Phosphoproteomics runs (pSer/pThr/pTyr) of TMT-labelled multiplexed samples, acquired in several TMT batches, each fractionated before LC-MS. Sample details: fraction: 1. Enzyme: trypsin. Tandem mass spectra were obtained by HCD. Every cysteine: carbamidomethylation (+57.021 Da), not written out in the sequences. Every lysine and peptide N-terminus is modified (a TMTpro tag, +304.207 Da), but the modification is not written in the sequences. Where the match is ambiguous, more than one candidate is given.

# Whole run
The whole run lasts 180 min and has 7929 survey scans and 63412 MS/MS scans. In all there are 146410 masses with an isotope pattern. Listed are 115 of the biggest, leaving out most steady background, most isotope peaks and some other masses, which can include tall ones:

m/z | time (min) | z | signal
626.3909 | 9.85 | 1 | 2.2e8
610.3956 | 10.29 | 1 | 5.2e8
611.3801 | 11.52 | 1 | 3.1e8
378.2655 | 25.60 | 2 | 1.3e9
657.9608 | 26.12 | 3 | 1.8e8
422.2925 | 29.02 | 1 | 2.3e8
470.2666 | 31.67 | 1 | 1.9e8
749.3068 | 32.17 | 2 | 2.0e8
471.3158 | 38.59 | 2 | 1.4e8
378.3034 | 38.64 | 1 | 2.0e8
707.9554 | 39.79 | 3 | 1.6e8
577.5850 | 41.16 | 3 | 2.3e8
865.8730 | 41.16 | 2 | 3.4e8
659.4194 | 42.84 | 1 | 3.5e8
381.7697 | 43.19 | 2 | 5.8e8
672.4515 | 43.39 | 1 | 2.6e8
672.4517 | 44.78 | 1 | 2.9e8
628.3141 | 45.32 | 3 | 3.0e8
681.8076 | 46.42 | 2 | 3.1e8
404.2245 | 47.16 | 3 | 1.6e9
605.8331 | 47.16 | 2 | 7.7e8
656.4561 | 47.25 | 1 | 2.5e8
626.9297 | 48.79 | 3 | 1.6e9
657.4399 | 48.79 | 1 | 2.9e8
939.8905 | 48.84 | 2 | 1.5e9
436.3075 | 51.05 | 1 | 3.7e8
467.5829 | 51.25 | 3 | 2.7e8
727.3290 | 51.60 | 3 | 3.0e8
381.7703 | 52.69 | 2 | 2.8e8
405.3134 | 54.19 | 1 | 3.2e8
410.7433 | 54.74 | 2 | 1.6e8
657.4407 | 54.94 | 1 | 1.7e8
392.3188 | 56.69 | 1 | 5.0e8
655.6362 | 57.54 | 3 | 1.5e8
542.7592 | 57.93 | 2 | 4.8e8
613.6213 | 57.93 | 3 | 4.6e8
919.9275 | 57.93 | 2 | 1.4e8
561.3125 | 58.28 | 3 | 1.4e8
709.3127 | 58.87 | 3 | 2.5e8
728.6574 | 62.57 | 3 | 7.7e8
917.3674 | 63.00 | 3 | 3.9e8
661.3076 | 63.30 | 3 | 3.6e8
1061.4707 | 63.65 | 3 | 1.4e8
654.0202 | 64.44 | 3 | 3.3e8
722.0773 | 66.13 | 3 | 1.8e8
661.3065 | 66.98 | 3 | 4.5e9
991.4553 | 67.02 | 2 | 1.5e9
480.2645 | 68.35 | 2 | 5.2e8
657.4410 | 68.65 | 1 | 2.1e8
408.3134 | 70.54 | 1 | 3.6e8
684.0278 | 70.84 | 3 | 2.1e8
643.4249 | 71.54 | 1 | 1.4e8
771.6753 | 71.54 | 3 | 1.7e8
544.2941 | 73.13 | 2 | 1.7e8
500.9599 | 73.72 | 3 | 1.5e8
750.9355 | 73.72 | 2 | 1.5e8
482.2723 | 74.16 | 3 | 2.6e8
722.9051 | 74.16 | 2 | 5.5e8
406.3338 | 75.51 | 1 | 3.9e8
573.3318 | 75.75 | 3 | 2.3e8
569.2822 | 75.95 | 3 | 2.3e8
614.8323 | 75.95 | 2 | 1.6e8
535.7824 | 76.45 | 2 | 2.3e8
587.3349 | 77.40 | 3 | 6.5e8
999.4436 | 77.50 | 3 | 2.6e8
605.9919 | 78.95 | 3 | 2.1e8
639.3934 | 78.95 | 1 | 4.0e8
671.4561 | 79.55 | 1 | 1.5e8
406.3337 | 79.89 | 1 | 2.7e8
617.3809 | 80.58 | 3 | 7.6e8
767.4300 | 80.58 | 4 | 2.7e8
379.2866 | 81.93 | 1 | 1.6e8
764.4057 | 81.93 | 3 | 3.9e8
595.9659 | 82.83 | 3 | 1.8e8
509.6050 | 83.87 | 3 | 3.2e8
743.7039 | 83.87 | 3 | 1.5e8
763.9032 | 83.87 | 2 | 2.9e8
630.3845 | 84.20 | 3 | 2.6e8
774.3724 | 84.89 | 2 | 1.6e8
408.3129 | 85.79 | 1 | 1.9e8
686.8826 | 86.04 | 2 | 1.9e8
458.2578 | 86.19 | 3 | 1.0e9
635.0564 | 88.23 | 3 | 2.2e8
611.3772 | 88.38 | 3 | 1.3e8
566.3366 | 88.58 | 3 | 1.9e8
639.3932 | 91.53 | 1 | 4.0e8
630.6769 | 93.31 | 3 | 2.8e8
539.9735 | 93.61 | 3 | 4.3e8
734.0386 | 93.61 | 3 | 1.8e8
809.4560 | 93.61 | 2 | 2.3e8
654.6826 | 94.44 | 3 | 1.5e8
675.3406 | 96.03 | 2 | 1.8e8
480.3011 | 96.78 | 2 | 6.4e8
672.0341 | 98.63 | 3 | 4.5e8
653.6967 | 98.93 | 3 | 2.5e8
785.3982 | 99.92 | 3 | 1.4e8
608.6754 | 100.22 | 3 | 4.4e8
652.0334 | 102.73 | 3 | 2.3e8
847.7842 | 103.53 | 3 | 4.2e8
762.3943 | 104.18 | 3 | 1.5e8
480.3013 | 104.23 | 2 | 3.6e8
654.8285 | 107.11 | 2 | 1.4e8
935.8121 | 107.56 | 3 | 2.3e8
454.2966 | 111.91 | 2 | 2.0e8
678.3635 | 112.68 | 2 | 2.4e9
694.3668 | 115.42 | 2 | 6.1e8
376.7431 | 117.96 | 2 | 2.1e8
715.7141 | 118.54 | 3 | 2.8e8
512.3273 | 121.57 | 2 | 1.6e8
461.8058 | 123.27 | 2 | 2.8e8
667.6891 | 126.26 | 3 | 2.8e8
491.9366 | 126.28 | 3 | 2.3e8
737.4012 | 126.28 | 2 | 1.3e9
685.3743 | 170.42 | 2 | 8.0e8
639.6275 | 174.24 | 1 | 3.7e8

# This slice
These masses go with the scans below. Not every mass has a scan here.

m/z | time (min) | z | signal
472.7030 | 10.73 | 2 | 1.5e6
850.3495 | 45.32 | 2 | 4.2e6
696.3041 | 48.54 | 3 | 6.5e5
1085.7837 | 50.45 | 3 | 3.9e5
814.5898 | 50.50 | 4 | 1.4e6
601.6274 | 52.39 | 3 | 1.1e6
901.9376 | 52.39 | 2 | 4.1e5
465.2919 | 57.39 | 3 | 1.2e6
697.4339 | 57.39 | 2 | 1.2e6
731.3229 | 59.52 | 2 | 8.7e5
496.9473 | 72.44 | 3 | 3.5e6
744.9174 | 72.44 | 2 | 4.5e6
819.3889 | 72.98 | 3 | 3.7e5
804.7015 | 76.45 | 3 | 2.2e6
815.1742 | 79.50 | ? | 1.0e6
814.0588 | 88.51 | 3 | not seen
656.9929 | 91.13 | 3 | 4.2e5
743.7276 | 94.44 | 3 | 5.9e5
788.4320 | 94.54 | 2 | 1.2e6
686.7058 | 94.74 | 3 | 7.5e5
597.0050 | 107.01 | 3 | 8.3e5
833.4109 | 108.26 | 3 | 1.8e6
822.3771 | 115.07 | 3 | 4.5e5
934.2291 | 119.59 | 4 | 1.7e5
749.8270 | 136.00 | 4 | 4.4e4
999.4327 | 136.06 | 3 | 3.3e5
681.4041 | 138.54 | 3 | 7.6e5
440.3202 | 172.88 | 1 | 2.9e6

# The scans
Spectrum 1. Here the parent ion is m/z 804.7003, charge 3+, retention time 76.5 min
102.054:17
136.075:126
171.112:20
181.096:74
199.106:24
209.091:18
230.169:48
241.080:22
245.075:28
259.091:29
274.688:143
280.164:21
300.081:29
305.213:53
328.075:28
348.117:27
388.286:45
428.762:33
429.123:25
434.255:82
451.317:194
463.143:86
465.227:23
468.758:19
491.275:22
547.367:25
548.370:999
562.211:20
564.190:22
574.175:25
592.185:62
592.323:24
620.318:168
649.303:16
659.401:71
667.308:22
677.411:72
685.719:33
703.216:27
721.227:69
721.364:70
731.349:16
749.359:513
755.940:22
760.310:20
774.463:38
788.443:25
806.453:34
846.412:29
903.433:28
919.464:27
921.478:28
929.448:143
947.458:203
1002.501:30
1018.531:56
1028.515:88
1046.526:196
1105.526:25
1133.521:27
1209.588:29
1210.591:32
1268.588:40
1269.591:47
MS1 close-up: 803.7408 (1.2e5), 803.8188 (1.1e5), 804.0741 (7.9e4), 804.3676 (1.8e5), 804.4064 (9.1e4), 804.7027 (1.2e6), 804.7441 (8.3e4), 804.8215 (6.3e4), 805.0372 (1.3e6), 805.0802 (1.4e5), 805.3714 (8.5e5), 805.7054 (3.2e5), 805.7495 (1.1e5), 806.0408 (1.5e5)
Assigned peaks: 451.317 (y1) | 548.370 (y2) | 274.688 (y2²⁺) | 677.411 (y3) | 806.453 (y4) | 921.478 (y5) | 434.255 (b1) | 491.275 (b2) | 620.318 (b3) | 749.359 (b4) | 846.412 (b5) | 947.458 (b6) | 1046.526 (b7) | 1209.588 (b8) | 659.401 (y3-H2O) | 788.443 (y4-H2O) | 1105.526 (y7-H3PO4) | 1268.588 (y8-H3PO4) | 731.349 (b4-H2O) | 929.448 (b6-H2O) | 1028.515 (b7-H2O) | 592.323 (a3) | 721.364 (a4) | 919.464 (a6) | 1018.531 (a7) | 171.112 (internal PT-CO) | 181.096 (internal PT-H2O) | 199.106 (internal PT) | 241.080 (internal EE-H2O) | 245.075 (internal DE) | 259.091 (internal EE) | 102.054 (immonium E) | 136.075 (immonium Y) | 305.213 (intact tag) | 1210.591 (b8 M+1) | 1269.591 (y8-H3PO4 M+1)
Rank 1: EGEEPTVYS[Phospho]DDEEPK [high]

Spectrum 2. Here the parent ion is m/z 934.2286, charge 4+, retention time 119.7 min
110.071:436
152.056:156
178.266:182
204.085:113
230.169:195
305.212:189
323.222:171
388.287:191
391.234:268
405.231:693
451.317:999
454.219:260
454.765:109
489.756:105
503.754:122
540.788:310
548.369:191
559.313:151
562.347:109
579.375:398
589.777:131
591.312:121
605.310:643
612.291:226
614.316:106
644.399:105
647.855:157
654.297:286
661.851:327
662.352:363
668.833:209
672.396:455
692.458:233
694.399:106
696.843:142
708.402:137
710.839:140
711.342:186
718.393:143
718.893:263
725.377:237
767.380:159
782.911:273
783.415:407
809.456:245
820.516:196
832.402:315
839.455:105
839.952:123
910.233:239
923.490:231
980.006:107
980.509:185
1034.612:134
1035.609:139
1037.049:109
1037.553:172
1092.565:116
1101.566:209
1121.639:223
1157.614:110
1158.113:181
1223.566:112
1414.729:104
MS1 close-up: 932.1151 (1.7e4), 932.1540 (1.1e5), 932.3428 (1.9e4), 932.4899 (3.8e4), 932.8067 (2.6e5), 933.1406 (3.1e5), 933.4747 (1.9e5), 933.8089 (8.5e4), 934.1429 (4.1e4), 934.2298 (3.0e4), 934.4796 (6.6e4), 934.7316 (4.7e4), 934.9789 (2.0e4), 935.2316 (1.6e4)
Assigned peaks: 451.317 (y1) | 579.375 (y2) | 692.458 (y3) | 820.516 (y4) | 1034.612 (y6) | 1121.639 (y7) | 980.006 (y15²⁺) | 1157.614 (y18²⁺) | 454.219 (b5²⁺) | 503.754 (b6²⁺) | 589.777 (b8²⁺) | 654.297 (b9²⁺) | 710.839 (b10²⁺) | 767.380 (b11²⁺) | 562.347 (y2-NH3) | 1092.565 (y17-NH3²⁺) | 559.313 (b3-H3PO4) | 672.396 (b4-H3PO4) | 809.456 (b5-H3PO4) | 405.231 (b5-H3PO4²⁺) | 454.765 (b6-H3PO4²⁺) | 540.788 (b8-H3PO4²⁺) | 605.310 (b9-H3PO4²⁺) | 661.851 (b10-H3PO4²⁺) | 718.393 (b11-H3PO4²⁺) | 782.911 (b12-H3PO4²⁺) | 839.455 (b13-H3PO4²⁺) | 110.071 (immonium H) | 305.212 (intact tag) | 662.352 (b10-H3PO4²⁺ M+1) | 711.342 (b10²⁺ M+1) | 783.415 (b12-H3PO4²⁺ M+1) | 839.952 (b13-H3PO4²⁺ M+1) | 980.509 (y15²⁺ M+1) | 1035.609 (y6 M+1) | 1158.113 (y18²⁺ M+1)
Rank 1: QGS[Phospho]LHVGDEILEINGTNVTNHSVDQLQK [low]

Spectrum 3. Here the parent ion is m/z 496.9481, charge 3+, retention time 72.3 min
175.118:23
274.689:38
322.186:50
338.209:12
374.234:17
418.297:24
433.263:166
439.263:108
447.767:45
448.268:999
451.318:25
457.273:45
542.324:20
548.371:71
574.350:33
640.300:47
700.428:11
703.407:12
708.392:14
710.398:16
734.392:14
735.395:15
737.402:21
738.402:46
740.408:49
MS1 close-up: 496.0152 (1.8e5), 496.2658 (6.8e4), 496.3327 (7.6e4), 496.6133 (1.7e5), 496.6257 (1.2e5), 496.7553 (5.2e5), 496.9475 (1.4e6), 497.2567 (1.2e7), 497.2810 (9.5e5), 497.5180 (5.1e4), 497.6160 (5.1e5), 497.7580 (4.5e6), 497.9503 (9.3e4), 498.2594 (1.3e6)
Assigned peaks: 451.318 (y1) | 548.371 (y2) | 274.689 (y2²⁺) | 640.300 (b3) | 542.324 (b3-H3PO4)
Rank 1: S[Phospho]PALSTPK [very low]

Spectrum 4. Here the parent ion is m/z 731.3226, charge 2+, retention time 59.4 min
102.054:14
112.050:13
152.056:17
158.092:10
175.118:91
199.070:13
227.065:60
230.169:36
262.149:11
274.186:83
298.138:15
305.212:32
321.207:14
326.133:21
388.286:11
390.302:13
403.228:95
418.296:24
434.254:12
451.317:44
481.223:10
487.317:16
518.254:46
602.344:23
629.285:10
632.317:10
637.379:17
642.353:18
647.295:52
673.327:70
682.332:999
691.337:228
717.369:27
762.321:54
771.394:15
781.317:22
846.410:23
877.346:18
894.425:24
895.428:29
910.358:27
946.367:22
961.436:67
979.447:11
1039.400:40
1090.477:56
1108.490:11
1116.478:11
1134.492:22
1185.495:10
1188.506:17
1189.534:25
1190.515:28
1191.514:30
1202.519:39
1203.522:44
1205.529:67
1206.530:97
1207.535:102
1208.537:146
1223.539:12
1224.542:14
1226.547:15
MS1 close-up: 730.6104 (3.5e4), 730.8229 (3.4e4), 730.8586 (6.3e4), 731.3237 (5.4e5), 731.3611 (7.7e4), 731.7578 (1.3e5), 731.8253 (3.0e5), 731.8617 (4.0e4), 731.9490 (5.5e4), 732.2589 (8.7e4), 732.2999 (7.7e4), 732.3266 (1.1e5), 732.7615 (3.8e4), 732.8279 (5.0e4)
Assigned peaks: 175.118 (y1) | 274.186 (y2) | 403.228 (y3) | 518.254 (y4) | 647.295 (y5) | 762.321 (y6) | 877.346 (y7) | 418.296 (b1) | 158.092 (y1-NH3) | 629.285 (y5-H2O) | 946.367 (y8-H3PO4) | 487.317 (b2-H3PO4) | 602.344 (b3-H3PO4) | 717.369 (b4-H3PO4) | 846.410 (b5-H3PO4) | 961.436 (b6-H3PO4) | 1090.477 (b7-H3PO4) | 390.302 (a1) | 682.332 (parent-H3PO4²⁺) | 102.054 (immonium E) | 305.212 (intact tag)
Rank 1: IS[Phospho]DDEDEVR [high]

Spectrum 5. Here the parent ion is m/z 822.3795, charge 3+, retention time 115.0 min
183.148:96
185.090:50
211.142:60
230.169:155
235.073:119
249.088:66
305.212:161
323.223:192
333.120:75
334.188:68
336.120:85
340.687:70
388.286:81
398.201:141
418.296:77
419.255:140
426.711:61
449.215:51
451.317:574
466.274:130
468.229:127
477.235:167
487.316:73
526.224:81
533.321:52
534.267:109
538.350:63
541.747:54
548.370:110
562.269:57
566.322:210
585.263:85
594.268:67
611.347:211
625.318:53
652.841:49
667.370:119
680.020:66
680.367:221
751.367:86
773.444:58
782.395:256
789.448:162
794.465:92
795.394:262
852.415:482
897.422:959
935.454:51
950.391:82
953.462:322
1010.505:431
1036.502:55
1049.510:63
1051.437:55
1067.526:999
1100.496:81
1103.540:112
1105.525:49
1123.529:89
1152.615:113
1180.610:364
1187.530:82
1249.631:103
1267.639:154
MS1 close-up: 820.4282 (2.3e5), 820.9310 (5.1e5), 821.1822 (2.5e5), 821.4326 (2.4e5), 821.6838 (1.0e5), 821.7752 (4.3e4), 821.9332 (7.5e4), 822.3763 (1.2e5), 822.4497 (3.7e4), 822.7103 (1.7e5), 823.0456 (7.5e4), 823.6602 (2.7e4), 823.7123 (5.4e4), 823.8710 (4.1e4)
Assigned peaks: 451.317 (y1) | 611.347 (y2) | 950.391 (y5) | 1051.437 (y6) | 526.224 (y6²⁺) | 419.255 (b1) | 566.322 (b2) | 667.370 (b3) | 782.395 (b4) | 897.422 (b5) | 1010.505 (b6) | 1067.526 (b7) | 1180.610 (b8) | 1267.639 (b9) | 680.367 (y3-H3PO4) | 340.687 (y3-H3PO4²⁺) | 795.394 (y4-H3PO4) | 398.201 (y4-H3PO4²⁺) | 852.415 (y5-H3PO4) | 426.711 (y5-H3PO4²⁺) | 953.462 (y6-H3PO4) | 477.235 (y6-H3PO4²⁺) | 1100.496 (y7-H3PO4) | 1187.530 (y8-H3PO4) | 594.268 (y8-H3PO4²⁺) | 1049.510 (b7-H2O) | 1249.631 (b9-H2O) | 1152.615 (a8) | 235.073 (internal SM[Oxidation]) | 249.088 (internal M[Oxidation]T) | 336.120 (internal SM[Oxidation]T) | 305.212 (intact tag)
Rank 1: NFTDDLGLSM[Oxidation]TGDS[Phospho]CK [high]

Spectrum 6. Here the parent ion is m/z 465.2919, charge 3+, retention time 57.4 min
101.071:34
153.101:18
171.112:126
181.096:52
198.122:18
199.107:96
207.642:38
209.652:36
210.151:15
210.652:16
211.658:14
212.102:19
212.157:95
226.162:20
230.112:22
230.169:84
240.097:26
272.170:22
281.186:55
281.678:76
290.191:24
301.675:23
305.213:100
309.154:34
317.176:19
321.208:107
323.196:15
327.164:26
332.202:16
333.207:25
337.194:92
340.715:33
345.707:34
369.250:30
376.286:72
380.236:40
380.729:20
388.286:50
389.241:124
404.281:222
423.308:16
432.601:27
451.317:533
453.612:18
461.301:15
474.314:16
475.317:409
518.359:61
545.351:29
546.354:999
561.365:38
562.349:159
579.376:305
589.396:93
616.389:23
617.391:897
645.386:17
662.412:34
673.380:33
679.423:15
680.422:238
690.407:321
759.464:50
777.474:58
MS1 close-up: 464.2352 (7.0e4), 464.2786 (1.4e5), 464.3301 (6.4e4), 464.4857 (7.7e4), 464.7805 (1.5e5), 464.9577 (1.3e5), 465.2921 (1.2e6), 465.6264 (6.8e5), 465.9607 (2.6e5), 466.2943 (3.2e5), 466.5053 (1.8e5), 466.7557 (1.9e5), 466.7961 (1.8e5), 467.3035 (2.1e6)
Assigned peaks: 451.317 (y1) | 226.162 (y1²⁺) | 579.376 (y2) | 290.191 (y2²⁺) | 680.422 (y3) | 340.715 (y3²⁺) | 777.474 (y4) | 389.241 (y4²⁺) | 404.281 (b1) | 475.317 (b2) | 546.354 (b3) | 617.391 (b4) | 561.365 (y2-H2O) | 562.349 (y2-NH3) | 281.678 (y2-NH3²⁺) | 662.412 (y3-H2O) | 332.202 (y3-NH3²⁺) | 759.464 (y4-H2O) | 380.236 (y4-H2O²⁺) | 380.729 (y4-NH3²⁺) | 376.286 (a1) | 518.359 (a3) | 589.396 (a4) | 171.112 (internal PT-CO) | 181.096 (internal PT-H2O) | 199.107 (internal PT) | 212.102 (internal TQ-H2O) | 230.112 (internal TQ) | 309.154 (internal PTQ-H2O) | 327.164 (internal PTQ) | 101.071 (immonium Q) | 305.213 (intact tag)
Rank 1: VAAAPTQK [high]

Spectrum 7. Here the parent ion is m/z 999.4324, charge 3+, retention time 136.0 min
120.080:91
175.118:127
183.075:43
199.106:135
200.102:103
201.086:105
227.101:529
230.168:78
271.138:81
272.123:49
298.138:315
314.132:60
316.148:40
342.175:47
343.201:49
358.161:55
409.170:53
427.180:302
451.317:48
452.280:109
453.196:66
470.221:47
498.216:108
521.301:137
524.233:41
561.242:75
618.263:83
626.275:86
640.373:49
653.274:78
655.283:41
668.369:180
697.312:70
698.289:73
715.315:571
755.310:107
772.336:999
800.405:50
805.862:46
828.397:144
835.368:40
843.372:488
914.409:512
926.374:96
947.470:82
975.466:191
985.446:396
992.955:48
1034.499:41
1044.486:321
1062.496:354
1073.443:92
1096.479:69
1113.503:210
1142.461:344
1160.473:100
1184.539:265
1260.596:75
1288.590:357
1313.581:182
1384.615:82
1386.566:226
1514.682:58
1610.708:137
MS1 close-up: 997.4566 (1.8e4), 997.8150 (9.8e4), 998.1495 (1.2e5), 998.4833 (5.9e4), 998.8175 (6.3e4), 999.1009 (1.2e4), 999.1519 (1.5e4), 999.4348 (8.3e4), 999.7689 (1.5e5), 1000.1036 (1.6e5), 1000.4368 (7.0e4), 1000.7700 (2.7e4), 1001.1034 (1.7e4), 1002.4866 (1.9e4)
Assigned peaks: 175.118 (y1) | 561.242 (y4) | 618.263 (y5) | 715.315 (y6) | 358.161 (y6²⁺) | 772.336 (y7) | 843.372 (y8) | 914.409 (y9) | 985.446 (y10) | 1113.503 (y11) | 1184.539 (y12) | 1313.581 (y13) | 1384.615 (y14) | 1610.708 (y16) | 805.862 (y16²⁺) | 452.280 (b1) | 926.374 (b4) | 1073.443 (b5) | 1160.473 (b6) | 1386.566 (b8) | 698.289 (y6-NH3) | 755.310 (y7-NH3) | 1096.479 (y11-NH3) | 521.301 (b2-H3PO4) | 668.369 (b3-H3PO4) | 828.397 (b4-H3PO4) | 975.466 (b5-H3PO4) | 1062.496 (b6-H3PO4) | 1142.461 (b6-H2O) | 1288.590 (b8-H3PO4) | 1514.682 (b10-H3PO4) | 183.075 (internal EA-H2O) | 199.106 (internal PE-CO) | 200.102 (internal AQ) | 201.086 (internal EA) | 227.101 (internal PE) | 271.138 (internal AQA) | 272.123 (internal AEA) | 298.138 (internal PEA) | 314.132 (internal SPE) | 342.175 (internal AQAA) | 427.180 (internal EPEA) | 453.196 (internal PEPE) | 498.216 (internal PEAEA) | 524.233 (internal PEPEA) | 626.275 (internal PEAEAQ) | 653.274 (internal PEPEAE) | 120.080 (immonium F)
Rank 1: FS[Phospho]FCFSPEPEAEAQAAAGPGPCER [high]

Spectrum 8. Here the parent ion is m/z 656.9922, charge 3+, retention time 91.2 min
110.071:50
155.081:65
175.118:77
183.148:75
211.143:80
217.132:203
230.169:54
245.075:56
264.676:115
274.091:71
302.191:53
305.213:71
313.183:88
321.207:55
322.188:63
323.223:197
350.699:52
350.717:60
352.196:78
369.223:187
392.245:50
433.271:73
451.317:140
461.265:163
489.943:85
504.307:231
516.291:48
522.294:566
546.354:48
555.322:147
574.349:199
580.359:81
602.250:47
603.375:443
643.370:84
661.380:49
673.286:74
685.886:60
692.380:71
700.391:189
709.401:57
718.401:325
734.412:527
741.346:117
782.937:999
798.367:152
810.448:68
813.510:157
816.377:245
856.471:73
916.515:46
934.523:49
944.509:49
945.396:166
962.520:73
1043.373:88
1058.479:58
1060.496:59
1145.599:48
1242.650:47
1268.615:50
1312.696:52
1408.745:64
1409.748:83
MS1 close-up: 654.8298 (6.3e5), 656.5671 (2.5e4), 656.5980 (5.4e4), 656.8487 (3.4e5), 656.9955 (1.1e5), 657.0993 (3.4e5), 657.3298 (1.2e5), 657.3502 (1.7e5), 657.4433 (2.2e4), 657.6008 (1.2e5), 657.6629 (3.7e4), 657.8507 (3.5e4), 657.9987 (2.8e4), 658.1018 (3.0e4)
Assigned peaks: 175.118 (y1) | 1043.373 (y9) | 433.271 (b1) | 504.307 (b2) | 603.375 (b3) | 813.510 (b5) | 602.250 (y5-H3PO4) | 673.286 (y6-H3PO4) | 945.396 (y9-H3PO4) | 1058.479 (y10-H3PO4) | 1268.615 (y12-H3PO4) | 305.213 (intact tag)
Rank 1: QAVPLIGSQANS[Phospho]EDR [fairly high]

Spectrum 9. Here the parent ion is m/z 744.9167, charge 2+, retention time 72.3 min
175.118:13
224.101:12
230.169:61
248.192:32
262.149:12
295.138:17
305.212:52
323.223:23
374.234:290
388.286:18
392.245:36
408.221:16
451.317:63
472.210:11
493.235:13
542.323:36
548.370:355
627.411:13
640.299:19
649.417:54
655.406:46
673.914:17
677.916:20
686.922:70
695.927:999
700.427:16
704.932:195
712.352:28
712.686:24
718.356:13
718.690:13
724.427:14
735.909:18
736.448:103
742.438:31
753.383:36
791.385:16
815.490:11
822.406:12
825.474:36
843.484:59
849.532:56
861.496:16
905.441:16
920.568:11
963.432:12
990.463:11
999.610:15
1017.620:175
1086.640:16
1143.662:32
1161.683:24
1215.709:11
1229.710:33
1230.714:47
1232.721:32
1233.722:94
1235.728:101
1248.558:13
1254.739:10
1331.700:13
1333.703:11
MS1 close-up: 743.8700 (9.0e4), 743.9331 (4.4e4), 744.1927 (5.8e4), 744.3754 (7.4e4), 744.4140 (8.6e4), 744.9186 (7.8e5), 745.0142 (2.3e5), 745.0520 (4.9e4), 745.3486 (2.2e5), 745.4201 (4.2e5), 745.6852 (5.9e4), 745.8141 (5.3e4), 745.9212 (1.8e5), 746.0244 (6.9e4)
Assigned peaks: 451.317 (y1) | 548.370 (y2) | 649.417 (y3) | 736.448 (y4) | 849.532 (y5) | 920.568 (y6) | 1017.620 (y7) | 472.210 (b1) | 640.299 (b3) | 753.383 (b4) | 999.610 (y7-H2O) | 542.323 (b3-H3PO4) | 655.406 (b4-H3PO4) | 742.438 (b5-H3PO4) | 822.406 (b5-H2O) | 843.484 (b6-H3PO4) | 695.927 (parent-H3PO4²⁺) | 735.909 (parent-H2O²⁺) | 305.212 (intact tag)
Rank 1: S[Phospho]PALSTPK [high]

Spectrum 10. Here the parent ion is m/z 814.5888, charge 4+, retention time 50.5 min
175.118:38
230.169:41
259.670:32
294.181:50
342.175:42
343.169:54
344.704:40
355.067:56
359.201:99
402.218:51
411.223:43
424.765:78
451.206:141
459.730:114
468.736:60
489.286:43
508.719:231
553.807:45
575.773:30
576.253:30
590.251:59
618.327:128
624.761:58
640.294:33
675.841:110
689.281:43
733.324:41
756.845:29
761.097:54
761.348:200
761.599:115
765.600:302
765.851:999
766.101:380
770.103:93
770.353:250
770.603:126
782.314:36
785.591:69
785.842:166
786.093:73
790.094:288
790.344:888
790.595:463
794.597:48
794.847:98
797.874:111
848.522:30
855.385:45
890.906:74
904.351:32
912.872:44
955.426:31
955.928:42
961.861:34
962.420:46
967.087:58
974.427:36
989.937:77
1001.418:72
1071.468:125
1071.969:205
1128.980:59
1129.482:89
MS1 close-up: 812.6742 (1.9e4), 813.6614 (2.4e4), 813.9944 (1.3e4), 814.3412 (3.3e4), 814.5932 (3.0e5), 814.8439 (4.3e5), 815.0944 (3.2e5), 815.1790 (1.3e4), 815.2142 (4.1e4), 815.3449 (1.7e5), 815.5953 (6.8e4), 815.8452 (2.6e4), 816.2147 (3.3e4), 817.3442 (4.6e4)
Assigned peaks: 175.118 (y1) | 359.201 (y3) | 848.522 (y5) | 424.765 (y5²⁺) | 489.286 (y6²⁺) | 553.807 (y7²⁺) | 618.327 (y8²⁺) | 675.841 (y9²⁺) | 797.874 (y11²⁺) | 855.385 (y12²⁺) | 890.906 (y13²⁺) | 955.426 (y14²⁺) | 259.670 (b2²⁺) | 343.169 (b3²⁺) | 451.206 (b5²⁺) | 508.719 (b6²⁺) | 590.251 (b7²⁺) | 342.175 (y3-NH3) | 989.937 (y15-H3PO4²⁺) | 1071.468 (y16-H3PO4²⁺) | 1128.980 (y17-H3PO4²⁺) | 294.181 (b3-H3PO4²⁺) | 344.704 (b4-H3PO4²⁺) | 402.218 (b5-H3PO4²⁺) | 459.730 (b6-H3PO4²⁺) | 624.761 (b8-H3PO4²⁺) | 689.281 (b9-H3PO4²⁺) | 782.314 (b11-H3PO4²⁺) | 904.351 (b13-H3PO4²⁺) | 961.861 (b14-H3PO4²⁺) | 790.094 (parent-H3PO4⁴⁺) | 790.344 (parent-H3PO4⁴⁺ M+1) | 790.595 (parent-H3PO4⁴⁺ M+2) | 955.928 (y14²⁺ M+1) | 1071.969 (y16-H3PO4²⁺ M+1) | 1129.482 (y17-H3PO4²⁺ M+1)
Rank 1: GRS[Phospho]TDDYS[Phospho]EADEDDEEEGKPSR [fairly high]

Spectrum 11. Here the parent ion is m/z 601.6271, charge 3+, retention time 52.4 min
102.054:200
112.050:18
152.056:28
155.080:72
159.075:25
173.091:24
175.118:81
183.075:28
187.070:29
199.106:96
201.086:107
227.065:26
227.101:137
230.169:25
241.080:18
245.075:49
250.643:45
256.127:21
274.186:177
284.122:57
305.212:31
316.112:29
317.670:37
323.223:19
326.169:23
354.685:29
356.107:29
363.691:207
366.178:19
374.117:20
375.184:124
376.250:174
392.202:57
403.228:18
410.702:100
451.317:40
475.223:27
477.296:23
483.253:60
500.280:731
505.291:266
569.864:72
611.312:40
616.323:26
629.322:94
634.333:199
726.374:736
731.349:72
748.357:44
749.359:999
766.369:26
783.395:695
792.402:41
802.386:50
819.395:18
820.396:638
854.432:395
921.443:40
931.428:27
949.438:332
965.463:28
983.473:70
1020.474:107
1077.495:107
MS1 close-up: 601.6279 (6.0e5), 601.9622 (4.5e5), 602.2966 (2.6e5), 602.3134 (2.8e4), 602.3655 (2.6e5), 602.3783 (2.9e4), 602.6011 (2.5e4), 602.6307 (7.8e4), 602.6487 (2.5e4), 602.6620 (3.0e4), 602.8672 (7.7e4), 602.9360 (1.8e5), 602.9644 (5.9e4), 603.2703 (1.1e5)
Assigned peaks: 175.118 (y1) | 274.186 (y2) | 403.228 (y3) | 500.280 (y4) | 250.643 (y4²⁺) | 629.322 (y5) | 726.374 (y6) | 363.691 (y6²⁺) | 783.395 (y7) | 392.202 (y7²⁺) | 854.432 (y8) | 983.473 (y9) | 376.250 (b1) | 505.291 (b2) | 634.333 (b3) | 749.359 (b4) | 820.396 (b5) | 949.438 (b6) | 1020.474 (b7) | 1077.495 (b8) | 483.253 (y4-NH3) | 611.312 (y5-H2O) | 354.685 (y6-H2O²⁺) | 766.369 (y7-NH3) | 965.463 (y9-H2O) | 616.323 (b3-H2O) | 731.349 (b4-H2O) | 802.386 (b5-H2O) | 931.428 (b6-H2O) | 477.296 (a2) | 792.402 (a5) | 921.443 (a6) | 155.080 (internal GP) | 159.075 (internal DA-CO) | 173.091 (internal AE-CO) | 183.075 (internal AE-H2O) | 187.070 (internal DA) | 199.106 (internal PE-CO) | 201.086 (internal AE) | 227.065 (internal ED-H2O) | 227.101 (internal PE) | 245.075 (internal ED) | 284.122 (internal GPE) | 316.112 (internal EDA) | 326.169 (internal PEV) | 356.107 (internal EED-H2O) | 374.117 (internal EED) | 102.054 (immonium E) | 305.212 (intact tag)
Rank 1: AEEDAEAGPEPEVR [high]

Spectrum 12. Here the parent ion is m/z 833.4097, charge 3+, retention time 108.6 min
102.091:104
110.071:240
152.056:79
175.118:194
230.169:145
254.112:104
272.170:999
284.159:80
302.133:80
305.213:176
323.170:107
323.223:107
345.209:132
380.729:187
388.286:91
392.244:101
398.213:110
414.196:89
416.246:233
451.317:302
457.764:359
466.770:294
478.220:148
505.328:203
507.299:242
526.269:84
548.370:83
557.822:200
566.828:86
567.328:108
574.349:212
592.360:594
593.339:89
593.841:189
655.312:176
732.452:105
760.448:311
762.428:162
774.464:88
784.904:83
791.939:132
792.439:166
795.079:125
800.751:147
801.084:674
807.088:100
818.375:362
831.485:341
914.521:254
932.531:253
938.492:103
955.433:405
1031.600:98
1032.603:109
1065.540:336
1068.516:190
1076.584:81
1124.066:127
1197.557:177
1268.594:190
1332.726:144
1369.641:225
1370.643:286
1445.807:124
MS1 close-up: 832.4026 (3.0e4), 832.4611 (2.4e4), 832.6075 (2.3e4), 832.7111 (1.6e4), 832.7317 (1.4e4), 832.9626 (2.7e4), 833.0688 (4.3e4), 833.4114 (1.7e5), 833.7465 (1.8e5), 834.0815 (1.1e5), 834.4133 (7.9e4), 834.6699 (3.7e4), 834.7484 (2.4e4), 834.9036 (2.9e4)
Assigned peaks: 175.118 (y1) | 272.170 (y2) | 392.244 (b1) | 505.328 (b2) | 592.360 (b3) | 760.448 (b5) | 831.485 (b6) | 932.531 (b7) | 1031.600 (b8) | 1332.726 (b11) | 1445.807 (b12) | 791.939 (b13²⁺) | 398.213 (y4-H3PO4) | 526.269 (y5-H3PO4) | 655.312 (y6-H3PO4) | 818.375 (y7-H3PO4) | 955.433 (y8-H3PO4) | 478.220 (y8-H3PO4²⁺) | 1068.516 (y9-H3PO4) | 1197.557 (y10-H3PO4) | 1268.594 (y11-H3PO4) | 1369.641 (y12-H3PO4) | 574.349 (b3-H2O) | 914.521 (b7-H2O) | 732.452 (a5) | 800.751 (parent-H3PO4³⁺) | 302.133 (internal TAE) | 110.071 (immonium H) | 305.213 (intact tag) | 792.439 (b13²⁺ M+1) | 1032.603 (b8 M+1) | 1370.643 (y12-H3PO4 M+1)
Rank 1: SLSPAATVTAELHYEQGS[Phospho]PR [high]

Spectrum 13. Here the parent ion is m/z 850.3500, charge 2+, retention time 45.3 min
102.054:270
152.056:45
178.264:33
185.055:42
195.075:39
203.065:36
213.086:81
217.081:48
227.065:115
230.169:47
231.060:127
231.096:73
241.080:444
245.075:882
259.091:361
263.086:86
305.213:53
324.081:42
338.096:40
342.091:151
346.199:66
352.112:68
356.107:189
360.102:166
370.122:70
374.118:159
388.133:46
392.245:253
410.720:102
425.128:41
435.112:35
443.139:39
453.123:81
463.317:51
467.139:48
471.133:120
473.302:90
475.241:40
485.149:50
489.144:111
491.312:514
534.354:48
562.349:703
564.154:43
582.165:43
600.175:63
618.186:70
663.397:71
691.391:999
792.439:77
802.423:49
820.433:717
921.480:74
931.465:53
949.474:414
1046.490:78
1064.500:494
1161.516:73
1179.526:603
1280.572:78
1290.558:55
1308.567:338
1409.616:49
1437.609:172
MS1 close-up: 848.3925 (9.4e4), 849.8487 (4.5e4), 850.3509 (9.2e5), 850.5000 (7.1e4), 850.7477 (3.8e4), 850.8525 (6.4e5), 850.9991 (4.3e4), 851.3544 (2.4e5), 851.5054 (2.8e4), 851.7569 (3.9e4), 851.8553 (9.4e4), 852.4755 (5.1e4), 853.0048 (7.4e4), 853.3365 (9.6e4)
Assigned peaks: 263.086 (y2) | 392.245 (b1) | 491.312 (b2) | 562.349 (b3) | 691.391 (b4) | 820.433 (b5) | 949.474 (b6) | 1064.500 (b7) | 1179.526 (b8) | 1308.567 (b9) | 1437.609 (b10) | 245.075 (y2-H2O) | 374.118 (y3-H2O) | 618.186 (y5-H2O) | 473.302 (b2-H2O) | 802.423 (b5-H2O) | 931.465 (b6-H2O) | 1046.490 (b7-H2O) | 1161.516 (b8-H2O) | 1290.558 (b9-H2O) | 463.317 (a2) | 534.354 (a3) | 663.397 (a4) | 792.439 (a5) | 921.480 (a6) | 1280.572 (a9) | 1409.616 (a10) | 203.065 (internal DD-CO) | 231.060 (internal DD) | 231.096 (internal EE-CO) | 241.080 (internal EE-H2O) | 259.091 (internal EE) | 342.091 (internal EDD-H2O) | 360.102 (internal EDD) | 370.122 (internal EEE-H2O) | 388.133 (internal EEE) | 489.144 (internal EEDD) | 102.054 (immonium E) | 305.213 (intact tag)
Rank 1: SVAEEEDDEEED [high]

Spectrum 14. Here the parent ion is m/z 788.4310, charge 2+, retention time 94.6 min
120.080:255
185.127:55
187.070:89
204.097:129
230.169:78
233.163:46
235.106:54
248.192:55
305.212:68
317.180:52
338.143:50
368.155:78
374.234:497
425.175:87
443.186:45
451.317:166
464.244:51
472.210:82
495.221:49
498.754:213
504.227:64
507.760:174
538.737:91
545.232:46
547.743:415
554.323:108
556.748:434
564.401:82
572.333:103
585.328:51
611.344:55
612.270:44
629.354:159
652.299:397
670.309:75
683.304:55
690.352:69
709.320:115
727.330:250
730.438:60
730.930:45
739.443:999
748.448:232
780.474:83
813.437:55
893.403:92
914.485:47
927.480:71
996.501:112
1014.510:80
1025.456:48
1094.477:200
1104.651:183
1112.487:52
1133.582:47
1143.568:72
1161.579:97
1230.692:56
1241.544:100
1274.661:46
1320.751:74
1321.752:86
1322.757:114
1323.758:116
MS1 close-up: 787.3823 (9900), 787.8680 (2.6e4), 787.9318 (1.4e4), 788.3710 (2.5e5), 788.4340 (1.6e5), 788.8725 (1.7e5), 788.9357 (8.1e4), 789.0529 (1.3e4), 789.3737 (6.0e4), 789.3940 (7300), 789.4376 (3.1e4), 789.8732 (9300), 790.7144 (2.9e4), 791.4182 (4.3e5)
Assigned peaks: 451.317 (y1) | 564.401 (y2) | 780.474 (y4) | 1104.651 (y7) | 472.210 (b1) | 683.304 (b3) | 585.328 (b3-H3PO4) | 914.485 (b6-H3PO4) | 739.443 (parent-H3PO4²⁺) | 305.212 (intact tag)
Rank 1: S[Phospho]PNLSEIK [medium]

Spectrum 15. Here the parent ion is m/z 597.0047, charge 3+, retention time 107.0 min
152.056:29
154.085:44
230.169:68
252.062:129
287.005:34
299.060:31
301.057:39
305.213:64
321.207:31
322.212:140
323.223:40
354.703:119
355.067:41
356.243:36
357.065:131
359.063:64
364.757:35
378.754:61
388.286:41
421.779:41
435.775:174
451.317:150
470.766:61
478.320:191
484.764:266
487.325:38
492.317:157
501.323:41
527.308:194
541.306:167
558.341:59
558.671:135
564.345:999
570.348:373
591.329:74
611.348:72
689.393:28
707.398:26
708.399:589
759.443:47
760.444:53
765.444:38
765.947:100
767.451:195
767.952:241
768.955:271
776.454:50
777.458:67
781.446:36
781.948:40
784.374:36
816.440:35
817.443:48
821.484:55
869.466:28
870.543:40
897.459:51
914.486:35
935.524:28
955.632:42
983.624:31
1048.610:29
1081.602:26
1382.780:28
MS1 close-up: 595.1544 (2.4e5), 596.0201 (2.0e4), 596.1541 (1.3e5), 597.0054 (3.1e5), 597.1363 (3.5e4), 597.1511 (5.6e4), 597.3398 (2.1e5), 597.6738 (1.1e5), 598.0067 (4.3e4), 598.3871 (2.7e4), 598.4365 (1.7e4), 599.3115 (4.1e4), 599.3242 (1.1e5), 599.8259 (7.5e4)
Assigned peaks: nothing assigned
Rank 1: no confident match

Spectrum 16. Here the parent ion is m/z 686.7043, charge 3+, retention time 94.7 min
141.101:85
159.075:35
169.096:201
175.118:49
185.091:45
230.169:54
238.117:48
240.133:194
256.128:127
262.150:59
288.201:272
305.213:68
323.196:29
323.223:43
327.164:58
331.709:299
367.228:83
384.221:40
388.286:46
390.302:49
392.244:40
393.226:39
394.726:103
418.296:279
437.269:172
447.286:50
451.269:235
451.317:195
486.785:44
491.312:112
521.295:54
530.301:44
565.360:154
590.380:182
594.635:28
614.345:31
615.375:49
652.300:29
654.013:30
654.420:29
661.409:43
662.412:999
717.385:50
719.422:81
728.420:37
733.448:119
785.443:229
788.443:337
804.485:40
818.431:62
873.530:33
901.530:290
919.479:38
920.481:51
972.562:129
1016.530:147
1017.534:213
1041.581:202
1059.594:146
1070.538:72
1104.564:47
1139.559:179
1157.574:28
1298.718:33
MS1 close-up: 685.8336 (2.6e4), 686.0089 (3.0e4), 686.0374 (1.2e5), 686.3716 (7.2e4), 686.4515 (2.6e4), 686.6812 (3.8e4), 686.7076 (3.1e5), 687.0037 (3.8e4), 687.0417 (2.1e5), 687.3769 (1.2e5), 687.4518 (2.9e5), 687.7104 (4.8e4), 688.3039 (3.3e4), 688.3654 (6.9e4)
Assigned peaks: 451.317 (y1) | 565.360 (y2) | 662.412 (y3) | 331.709 (y3²⁺) | 733.448 (y4) | 367.228 (y4²⁺) | 804.485 (y5) | 901.530 (y6) | 451.269 (y6²⁺) | 530.301 (y8²⁺) | 392.244 (b1) | 491.312 (b2) | 590.380 (b3) | 719.422 (b4) | 1070.538 (b7) | 1157.574 (b8) | 323.196 (y3-NH3²⁺) | 788.443 (b5-H3PO4) | 972.562 (b7-H3PO4) | 1139.559 (b8-H2O) | 1298.718 (b11-H3PO4) | 141.101 (internal PA-CO) | 159.075 (internal AS) | 169.096 (internal PA) | 185.091 (internal SP) | 238.117 (internal ASP-H2O) | 240.133 (internal PAA) | 256.128 (internal ASP) | 327.164 (internal ASPA) | 305.213 (intact tag)
Rank 1: SVVES[Phospho]IASPAAPNK [high]

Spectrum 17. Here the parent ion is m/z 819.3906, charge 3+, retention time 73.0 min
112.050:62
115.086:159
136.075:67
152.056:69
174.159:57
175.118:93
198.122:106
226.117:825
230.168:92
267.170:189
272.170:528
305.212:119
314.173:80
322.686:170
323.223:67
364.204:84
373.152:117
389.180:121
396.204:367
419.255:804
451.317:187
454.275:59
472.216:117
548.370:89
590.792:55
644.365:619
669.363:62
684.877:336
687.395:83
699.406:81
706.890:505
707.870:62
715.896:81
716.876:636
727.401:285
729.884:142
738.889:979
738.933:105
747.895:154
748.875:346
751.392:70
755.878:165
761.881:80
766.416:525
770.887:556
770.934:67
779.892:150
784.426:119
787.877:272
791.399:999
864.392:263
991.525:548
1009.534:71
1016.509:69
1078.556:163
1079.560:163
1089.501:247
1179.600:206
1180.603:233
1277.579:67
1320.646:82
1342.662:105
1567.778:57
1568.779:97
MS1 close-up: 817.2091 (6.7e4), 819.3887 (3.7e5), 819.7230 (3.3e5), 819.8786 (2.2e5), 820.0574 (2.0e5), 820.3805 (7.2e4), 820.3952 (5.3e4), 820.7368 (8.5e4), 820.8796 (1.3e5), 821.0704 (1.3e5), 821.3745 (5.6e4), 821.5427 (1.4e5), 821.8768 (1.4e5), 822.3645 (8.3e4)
Assigned peaks: 175.118 (y1) | 272.170 (y2) | 864.392 (y8) | 1089.501 (y10) | 1277.579 (y12) | 419.255 (b1) | 644.365 (b3) | 791.399 (b4) | 1016.509 (b6) | 454.275 (y4-H3PO4) | 669.363 (y7-H3PO4) | 766.416 (y8-H3PO4) | 991.525 (y10-H3PO4) | 1078.556 (y11-H3PO4) | 1179.600 (y12-H3PO4) | 1342.662 (y13-H3PO4) | 1567.778 (y15-H3PO4) | 727.401 (b4-CH4SO) | 373.152 (internal PQM[Oxidation]) | 389.180 (internal PQY) | 136.075 (immonium Y) | 305.212 (intact tag) | 1079.560 (y11-H3PO4 M+1) | 1180.603 (y12-H3PO4 M+1) | 1568.779 (y15-H3PO4 M+1)
Rank 1: NPQM[Oxidation]PQYTSPQPGSALS[Phospho]PR [fairly high]

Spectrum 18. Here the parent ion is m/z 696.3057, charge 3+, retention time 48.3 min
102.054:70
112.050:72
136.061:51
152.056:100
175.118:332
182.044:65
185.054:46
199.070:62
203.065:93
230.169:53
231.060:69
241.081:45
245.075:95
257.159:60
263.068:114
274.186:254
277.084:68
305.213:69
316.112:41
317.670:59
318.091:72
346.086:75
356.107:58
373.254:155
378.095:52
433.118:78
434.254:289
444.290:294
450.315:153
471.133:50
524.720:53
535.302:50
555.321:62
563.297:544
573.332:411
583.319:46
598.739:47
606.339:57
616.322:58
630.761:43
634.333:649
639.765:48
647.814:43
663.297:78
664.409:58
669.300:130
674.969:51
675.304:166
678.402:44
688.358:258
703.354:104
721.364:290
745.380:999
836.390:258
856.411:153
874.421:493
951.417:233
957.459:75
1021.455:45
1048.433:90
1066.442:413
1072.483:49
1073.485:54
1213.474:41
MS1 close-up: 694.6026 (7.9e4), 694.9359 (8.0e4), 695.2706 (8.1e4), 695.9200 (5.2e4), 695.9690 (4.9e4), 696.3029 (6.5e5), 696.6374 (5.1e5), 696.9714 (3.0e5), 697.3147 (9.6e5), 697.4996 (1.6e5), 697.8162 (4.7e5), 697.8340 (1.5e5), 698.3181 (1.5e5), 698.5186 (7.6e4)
Assigned peaks: 175.118 (y1) | 274.186 (y2) | 373.254 (y3) | 444.290 (y4) | 573.332 (y5) | 688.358 (y6) | 745.380 (y7) | 874.421 (y8) | 1021.455 (y9) | 434.254 (b1) | 563.297 (b2) | 634.333 (b3) | 721.364 (b4) | 836.390 (b5) | 951.417 (b6) | 1066.442 (b7) | 1213.474 (b8) | 257.159 (y2-NH3) | 555.321 (y5-H2O) | 856.411 (y8-H2O) | 957.459 (y9-CH4SO) | 1072.483 (y10-CH4SO) | 616.322 (b3-H2O) | 703.354 (b4-H2O) | 1048.433 (b7-H2O) | 535.302 (a2) | 606.339 (a3) | 674.969 (parent-CH4SO³⁺) | 185.054 (internal SD-H2O) | 203.065 (internal SD) | 231.060 (internal DD) | 245.075 (internal DE) | 263.068 (internal DM[Oxidation]) | 277.084 (internal M[Oxidation]E) | 316.112 (internal DEA) | 318.091 (internal SDD) | 346.086 (internal DDD) | 378.095 (internal DDM[Oxidation]) | 433.118 (internal SDDD) | 102.054 (immonium E) | 305.213 (intact tag) | 1073.485 (y10-CH4SO M+1)
Rank 1: EEASDDDM[Oxidation]EGDEAVVR [high]

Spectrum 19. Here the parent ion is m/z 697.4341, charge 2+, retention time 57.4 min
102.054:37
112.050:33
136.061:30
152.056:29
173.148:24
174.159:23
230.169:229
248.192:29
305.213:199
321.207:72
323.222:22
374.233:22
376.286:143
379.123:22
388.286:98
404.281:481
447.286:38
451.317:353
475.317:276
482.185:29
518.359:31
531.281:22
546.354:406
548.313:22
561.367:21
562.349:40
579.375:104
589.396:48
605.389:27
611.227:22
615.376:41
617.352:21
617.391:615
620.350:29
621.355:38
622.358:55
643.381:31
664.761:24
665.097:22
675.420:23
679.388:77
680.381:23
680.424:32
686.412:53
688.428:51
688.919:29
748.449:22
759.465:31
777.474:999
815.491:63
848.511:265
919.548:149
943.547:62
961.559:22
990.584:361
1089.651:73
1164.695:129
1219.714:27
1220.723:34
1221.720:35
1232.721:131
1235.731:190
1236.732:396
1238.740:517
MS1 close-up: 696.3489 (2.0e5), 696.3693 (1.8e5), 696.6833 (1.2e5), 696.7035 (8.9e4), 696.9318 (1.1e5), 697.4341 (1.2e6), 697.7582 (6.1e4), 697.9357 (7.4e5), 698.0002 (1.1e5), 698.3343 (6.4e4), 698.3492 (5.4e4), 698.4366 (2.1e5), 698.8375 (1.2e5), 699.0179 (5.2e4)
The same neutral mass as scan 6, in a different charge state and at about the same time. The peaks in common include scan 6's b1, b2, b3, b4, y1, y2, y3 and y4.
Assigned peaks: 451.317 (y1) | 579.375 (y2) | 680.424 (y3) | 777.474 (y4) | 848.511 (y5) | 919.548 (y6) | 990.584 (y7) | 404.281 (b1) | 475.317 (b2) | 546.354 (b3) | 617.391 (b4) | 815.491 (b6) | 943.547 (b7) | 561.367 (y2-H2O) | 562.349 (y2-NH3) | 759.465 (y4-H2O) | 376.286 (a1) | 518.359 (a3) | 589.396 (a4) | 688.428 (parent-H2O²⁺) | 688.919 (parent-NH3²⁺) | 305.213 (intact tag)
Rank 1: VAAAPTQK [high]

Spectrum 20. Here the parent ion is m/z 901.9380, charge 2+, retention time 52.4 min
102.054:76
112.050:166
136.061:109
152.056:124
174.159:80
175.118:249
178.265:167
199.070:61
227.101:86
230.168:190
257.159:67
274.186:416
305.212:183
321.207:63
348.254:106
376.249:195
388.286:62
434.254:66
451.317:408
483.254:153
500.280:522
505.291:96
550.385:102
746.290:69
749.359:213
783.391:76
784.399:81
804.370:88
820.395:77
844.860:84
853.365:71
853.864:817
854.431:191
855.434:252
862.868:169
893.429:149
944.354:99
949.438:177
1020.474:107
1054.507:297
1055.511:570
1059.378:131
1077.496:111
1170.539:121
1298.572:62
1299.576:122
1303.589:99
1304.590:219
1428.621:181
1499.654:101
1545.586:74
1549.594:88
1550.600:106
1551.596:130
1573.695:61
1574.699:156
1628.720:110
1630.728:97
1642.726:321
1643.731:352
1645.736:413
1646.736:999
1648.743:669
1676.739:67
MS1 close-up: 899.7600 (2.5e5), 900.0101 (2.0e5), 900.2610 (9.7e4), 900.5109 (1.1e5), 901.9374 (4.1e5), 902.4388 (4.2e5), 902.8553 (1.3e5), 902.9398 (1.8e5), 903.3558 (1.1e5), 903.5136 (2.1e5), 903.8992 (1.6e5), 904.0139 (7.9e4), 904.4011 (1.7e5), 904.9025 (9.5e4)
Same neutral mass as scan 11, in a different charge state and at about the same time. Shared peaks include that scan's b6, b7, b8, y1, y2, y4, y7 and y8.
Assigned peaks: 175.118 (y1) | 274.186 (y2) | 500.280 (y4) | 783.391 (y7) | 854.431 (y8) | 1054.507 (y10) | 1298.572 (y12) | 376.249 (b1) | 505.291 (b2) | 749.359 (b4) | 820.395 (b5) | 949.438 (b6) | 1020.474 (b7) | 1077.496 (b8) | 1303.589 (b10) | 257.159 (y2-NH3) | 483.254 (y4-NH3) | 348.254 (a1) | 893.429 (parent-NH3²⁺) | 102.054 (immonium E) | 305.212 (intact tag)
Rank 1: AEEDAEAGPEPEVR [high]

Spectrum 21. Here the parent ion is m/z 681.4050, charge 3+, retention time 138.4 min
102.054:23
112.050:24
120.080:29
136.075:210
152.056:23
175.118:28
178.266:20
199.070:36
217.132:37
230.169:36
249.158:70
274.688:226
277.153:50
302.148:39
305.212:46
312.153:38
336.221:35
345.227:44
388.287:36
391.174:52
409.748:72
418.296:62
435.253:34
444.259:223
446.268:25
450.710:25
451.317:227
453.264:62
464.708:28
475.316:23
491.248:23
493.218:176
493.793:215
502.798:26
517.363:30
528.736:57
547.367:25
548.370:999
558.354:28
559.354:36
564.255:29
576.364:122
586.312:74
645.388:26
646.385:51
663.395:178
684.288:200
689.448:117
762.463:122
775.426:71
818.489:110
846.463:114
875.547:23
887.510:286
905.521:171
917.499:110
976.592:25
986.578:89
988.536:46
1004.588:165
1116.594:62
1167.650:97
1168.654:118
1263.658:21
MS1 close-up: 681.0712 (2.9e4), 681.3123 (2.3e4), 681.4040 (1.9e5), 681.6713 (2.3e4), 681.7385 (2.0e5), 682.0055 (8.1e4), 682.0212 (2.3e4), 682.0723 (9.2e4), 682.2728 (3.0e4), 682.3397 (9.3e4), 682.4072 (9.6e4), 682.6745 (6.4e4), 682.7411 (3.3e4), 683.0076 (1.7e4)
Assigned peaks: 451.317 (y1) | 548.370 (y2) | 274.688 (y2²⁺) | 663.395 (y3) | 762.463 (y4) | 875.547 (y5) | 418.296 (b1) | 475.316 (b2) | 576.364 (b3) | 689.448 (b4) | 818.489 (b5) | 905.521 (b6) | 1004.588 (b7) | 1167.650 (b8) | 645.388 (y3-H2O) | 558.354 (b3-H2O) | 887.510 (b6-H2O) | 986.578 (b7-H2O) | 976.592 (a7) | 249.158 (internal YI-CO) | 277.153 (internal YI) | 312.153 (internal VDP) | 491.248 (internal YIVD) | 102.054 (immonium E) | 136.075 (immonium Y) | 305.212 (intact tag) | 1168.654 (b8 M+1)
Rank 1: LGTLESVYIVDPK [high]

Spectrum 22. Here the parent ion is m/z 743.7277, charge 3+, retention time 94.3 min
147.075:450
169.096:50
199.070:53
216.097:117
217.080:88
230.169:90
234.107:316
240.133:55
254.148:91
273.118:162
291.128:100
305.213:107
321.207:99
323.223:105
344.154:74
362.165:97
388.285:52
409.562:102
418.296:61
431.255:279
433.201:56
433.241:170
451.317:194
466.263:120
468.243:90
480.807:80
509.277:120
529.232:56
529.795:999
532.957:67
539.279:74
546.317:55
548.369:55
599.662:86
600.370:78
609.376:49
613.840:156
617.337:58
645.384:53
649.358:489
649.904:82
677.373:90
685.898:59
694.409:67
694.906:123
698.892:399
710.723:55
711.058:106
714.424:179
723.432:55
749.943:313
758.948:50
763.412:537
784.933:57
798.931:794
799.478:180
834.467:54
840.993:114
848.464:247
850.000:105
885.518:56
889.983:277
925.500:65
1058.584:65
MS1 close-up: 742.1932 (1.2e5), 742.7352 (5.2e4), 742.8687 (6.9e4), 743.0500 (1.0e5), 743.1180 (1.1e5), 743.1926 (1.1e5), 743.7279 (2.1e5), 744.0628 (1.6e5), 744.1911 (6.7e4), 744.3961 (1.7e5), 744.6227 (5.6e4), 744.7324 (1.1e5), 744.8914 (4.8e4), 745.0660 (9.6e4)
Assigned peaks: 147.075 (y1) | 234.107 (y2) | 291.128 (y3) | 362.165 (y4) | 433.201 (y5) | 529.232 (b2) | 1058.584 (b4) | 529.795 (b4²⁺) | 613.840 (b6²⁺) | 649.358 (b7²⁺) | 698.892 (b8²⁺) | 763.412 (b9²⁺) | 798.931 (b10²⁺) | 848.464 (b11²⁺) | 216.097 (y2-H2O) | 217.080 (y2-NH3) | 273.118 (y3-H2O) | 344.154 (y4-H2O) | 431.255 (b2-H3PO4) | 480.807 (b4-H3PO4²⁺) | 600.370 (b7-H3PO4²⁺) | 649.904 (b8-H3PO4²⁺) | 714.424 (b9-H3PO4²⁺) | 749.943 (b10-H3PO4²⁺) | 799.478 (b11-H3PO4²⁺) | 850.000 (b12-H3PO4²⁺) | 889.983 (b12-H2O²⁺) | 885.518 (b13-H3PO4²⁺) | 925.500 (b13-H2O²⁺) | 169.096 (internal PA) | 240.133 (internal PAA) | 468.243 (internal PAAVE) | 539.279 (internal PAAVEA) | 305.213 (intact tag)
Rank 1: GS[Phospho]PKPAAVEAVTAAGSQ [high]

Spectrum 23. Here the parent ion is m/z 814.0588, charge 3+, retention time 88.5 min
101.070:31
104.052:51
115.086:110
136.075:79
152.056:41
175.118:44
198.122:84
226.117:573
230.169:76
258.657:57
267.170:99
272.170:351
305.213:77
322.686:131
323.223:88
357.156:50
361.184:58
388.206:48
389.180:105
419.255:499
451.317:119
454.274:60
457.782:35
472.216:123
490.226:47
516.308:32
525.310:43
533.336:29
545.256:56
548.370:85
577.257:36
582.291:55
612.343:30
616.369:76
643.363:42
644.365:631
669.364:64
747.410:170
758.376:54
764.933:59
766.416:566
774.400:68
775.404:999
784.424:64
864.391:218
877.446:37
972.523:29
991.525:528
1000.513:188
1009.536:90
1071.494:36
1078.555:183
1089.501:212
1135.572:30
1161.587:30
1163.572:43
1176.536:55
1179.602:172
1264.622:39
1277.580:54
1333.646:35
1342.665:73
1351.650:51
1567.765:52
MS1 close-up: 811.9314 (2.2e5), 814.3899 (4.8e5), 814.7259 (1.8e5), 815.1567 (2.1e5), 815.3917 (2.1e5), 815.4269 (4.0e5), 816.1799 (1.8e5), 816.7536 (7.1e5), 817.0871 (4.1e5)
Against scan 17, this peptide measures about 16.00 Da lighter. Shared peaks include that scan's b1, b3, y1, y2, y8, y10 and y12. Moved by the same mass: scan 17's b4 to 775.404, b6 to 1000.513.
Assigned peaks: 175.118 (y1) | 272.170 (y2) | 864.391 (y8) | 1089.501 (y10) | 545.256 (y10²⁺) | 1176.536 (y11) | 1277.580 (y12) | 419.255 (b1) | 516.308 (b2) | 644.365 (b3) | 775.404 (b4) | 1000.513 (b6) | 1163.572 (b7) | 1264.622 (b8) | 1351.650 (b9) | 454.274 (y4-H3PO4) | 525.310 (y5-H3PO4) | 612.343 (y6-H3PO4) | 669.364 (y7-H3PO4) | 766.416 (y8-H3PO4) | 991.525 (y10-H3PO4) | 1071.494 (y10-H2O) | 1078.555 (y11-H3PO4) | 1179.602 (y12-H3PO4) | 1342.665 (y13-H3PO4) | 1567.765 (y15-H3PO4) | 758.376 (b4-NH3) | 1333.646 (b9-H2O) | 616.369 (a3) | 747.410 (a4) | 972.523 (a6) | 198.122 (internal PQ-CO) | 226.117 (internal PQ) | 357.156 (internal PQM) | 389.180 (internal PQY) | 490.226 (internal PQYT) | 577.257 (internal PQYTS) | 101.070 (immonium Q) | 104.052 (immonium M) | 136.075 (immonium Y) | 305.213 (intact tag)
Rank 1: NPQMPQYTSPQPGSALS[Phospho]PR [high]

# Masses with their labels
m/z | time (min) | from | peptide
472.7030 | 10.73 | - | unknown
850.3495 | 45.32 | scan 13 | SVAEEEDDEEED
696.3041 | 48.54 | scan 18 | EEASDDDM[Oxidation]EGDEAVVR
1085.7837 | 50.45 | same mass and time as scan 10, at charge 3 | GRS[Phospho]TDDYS[Phospho]EADEDDEEEGKPSR
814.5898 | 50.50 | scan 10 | GRS[Phospho]TDDYS[Phospho]EADEDDEEEGKPSR
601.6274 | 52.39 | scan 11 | AEEDAEAGPEPEVR
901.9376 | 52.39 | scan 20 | AEEDAEAGPEPEVR
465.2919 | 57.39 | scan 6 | VAAAPTQK
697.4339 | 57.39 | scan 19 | VAAAPTQK
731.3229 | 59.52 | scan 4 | IS[Phospho]DDEDEVR
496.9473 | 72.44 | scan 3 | S[Phospho]PALSTPK (only a guess)
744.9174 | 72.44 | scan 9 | S[Phospho]PALSTPK
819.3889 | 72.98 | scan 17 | NPQM[Oxidation]PQYTSPQPGSALS[Phospho]PR
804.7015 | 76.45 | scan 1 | EGEEPTVYS[Phospho]DDEEPK
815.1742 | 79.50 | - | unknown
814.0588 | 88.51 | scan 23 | NPQMPQYTSPQPGSALS[Phospho]PR
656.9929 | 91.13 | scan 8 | QAVPLIGSQANS[Phospho]EDR
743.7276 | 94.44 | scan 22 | GS[Phospho]PKPAAVEAVTAAGSQ
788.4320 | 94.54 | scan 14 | S[Phospho]PNLSEIK (uncertain)
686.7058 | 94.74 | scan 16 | SVVES[Phospho]IASPAAPNK
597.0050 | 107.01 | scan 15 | unknown
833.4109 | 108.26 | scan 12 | SLSPAATVTAELHYEQGS[Phospho]PR
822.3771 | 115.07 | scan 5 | NFTDDLGLSM[Oxidation]TGDS[Phospho]CK
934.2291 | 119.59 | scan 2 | QGS[Phospho]LHVGDEILEINGTNVTNHSVDQLQK (uncertain)
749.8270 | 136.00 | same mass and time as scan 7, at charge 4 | FS[Phospho]FCFSPEPEAEAQAAAGPGPCER
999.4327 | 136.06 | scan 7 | FS[Phospho]FCFSPEPEAEAQAAAGPGPCER
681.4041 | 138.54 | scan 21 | LGTLESVYIVDPK
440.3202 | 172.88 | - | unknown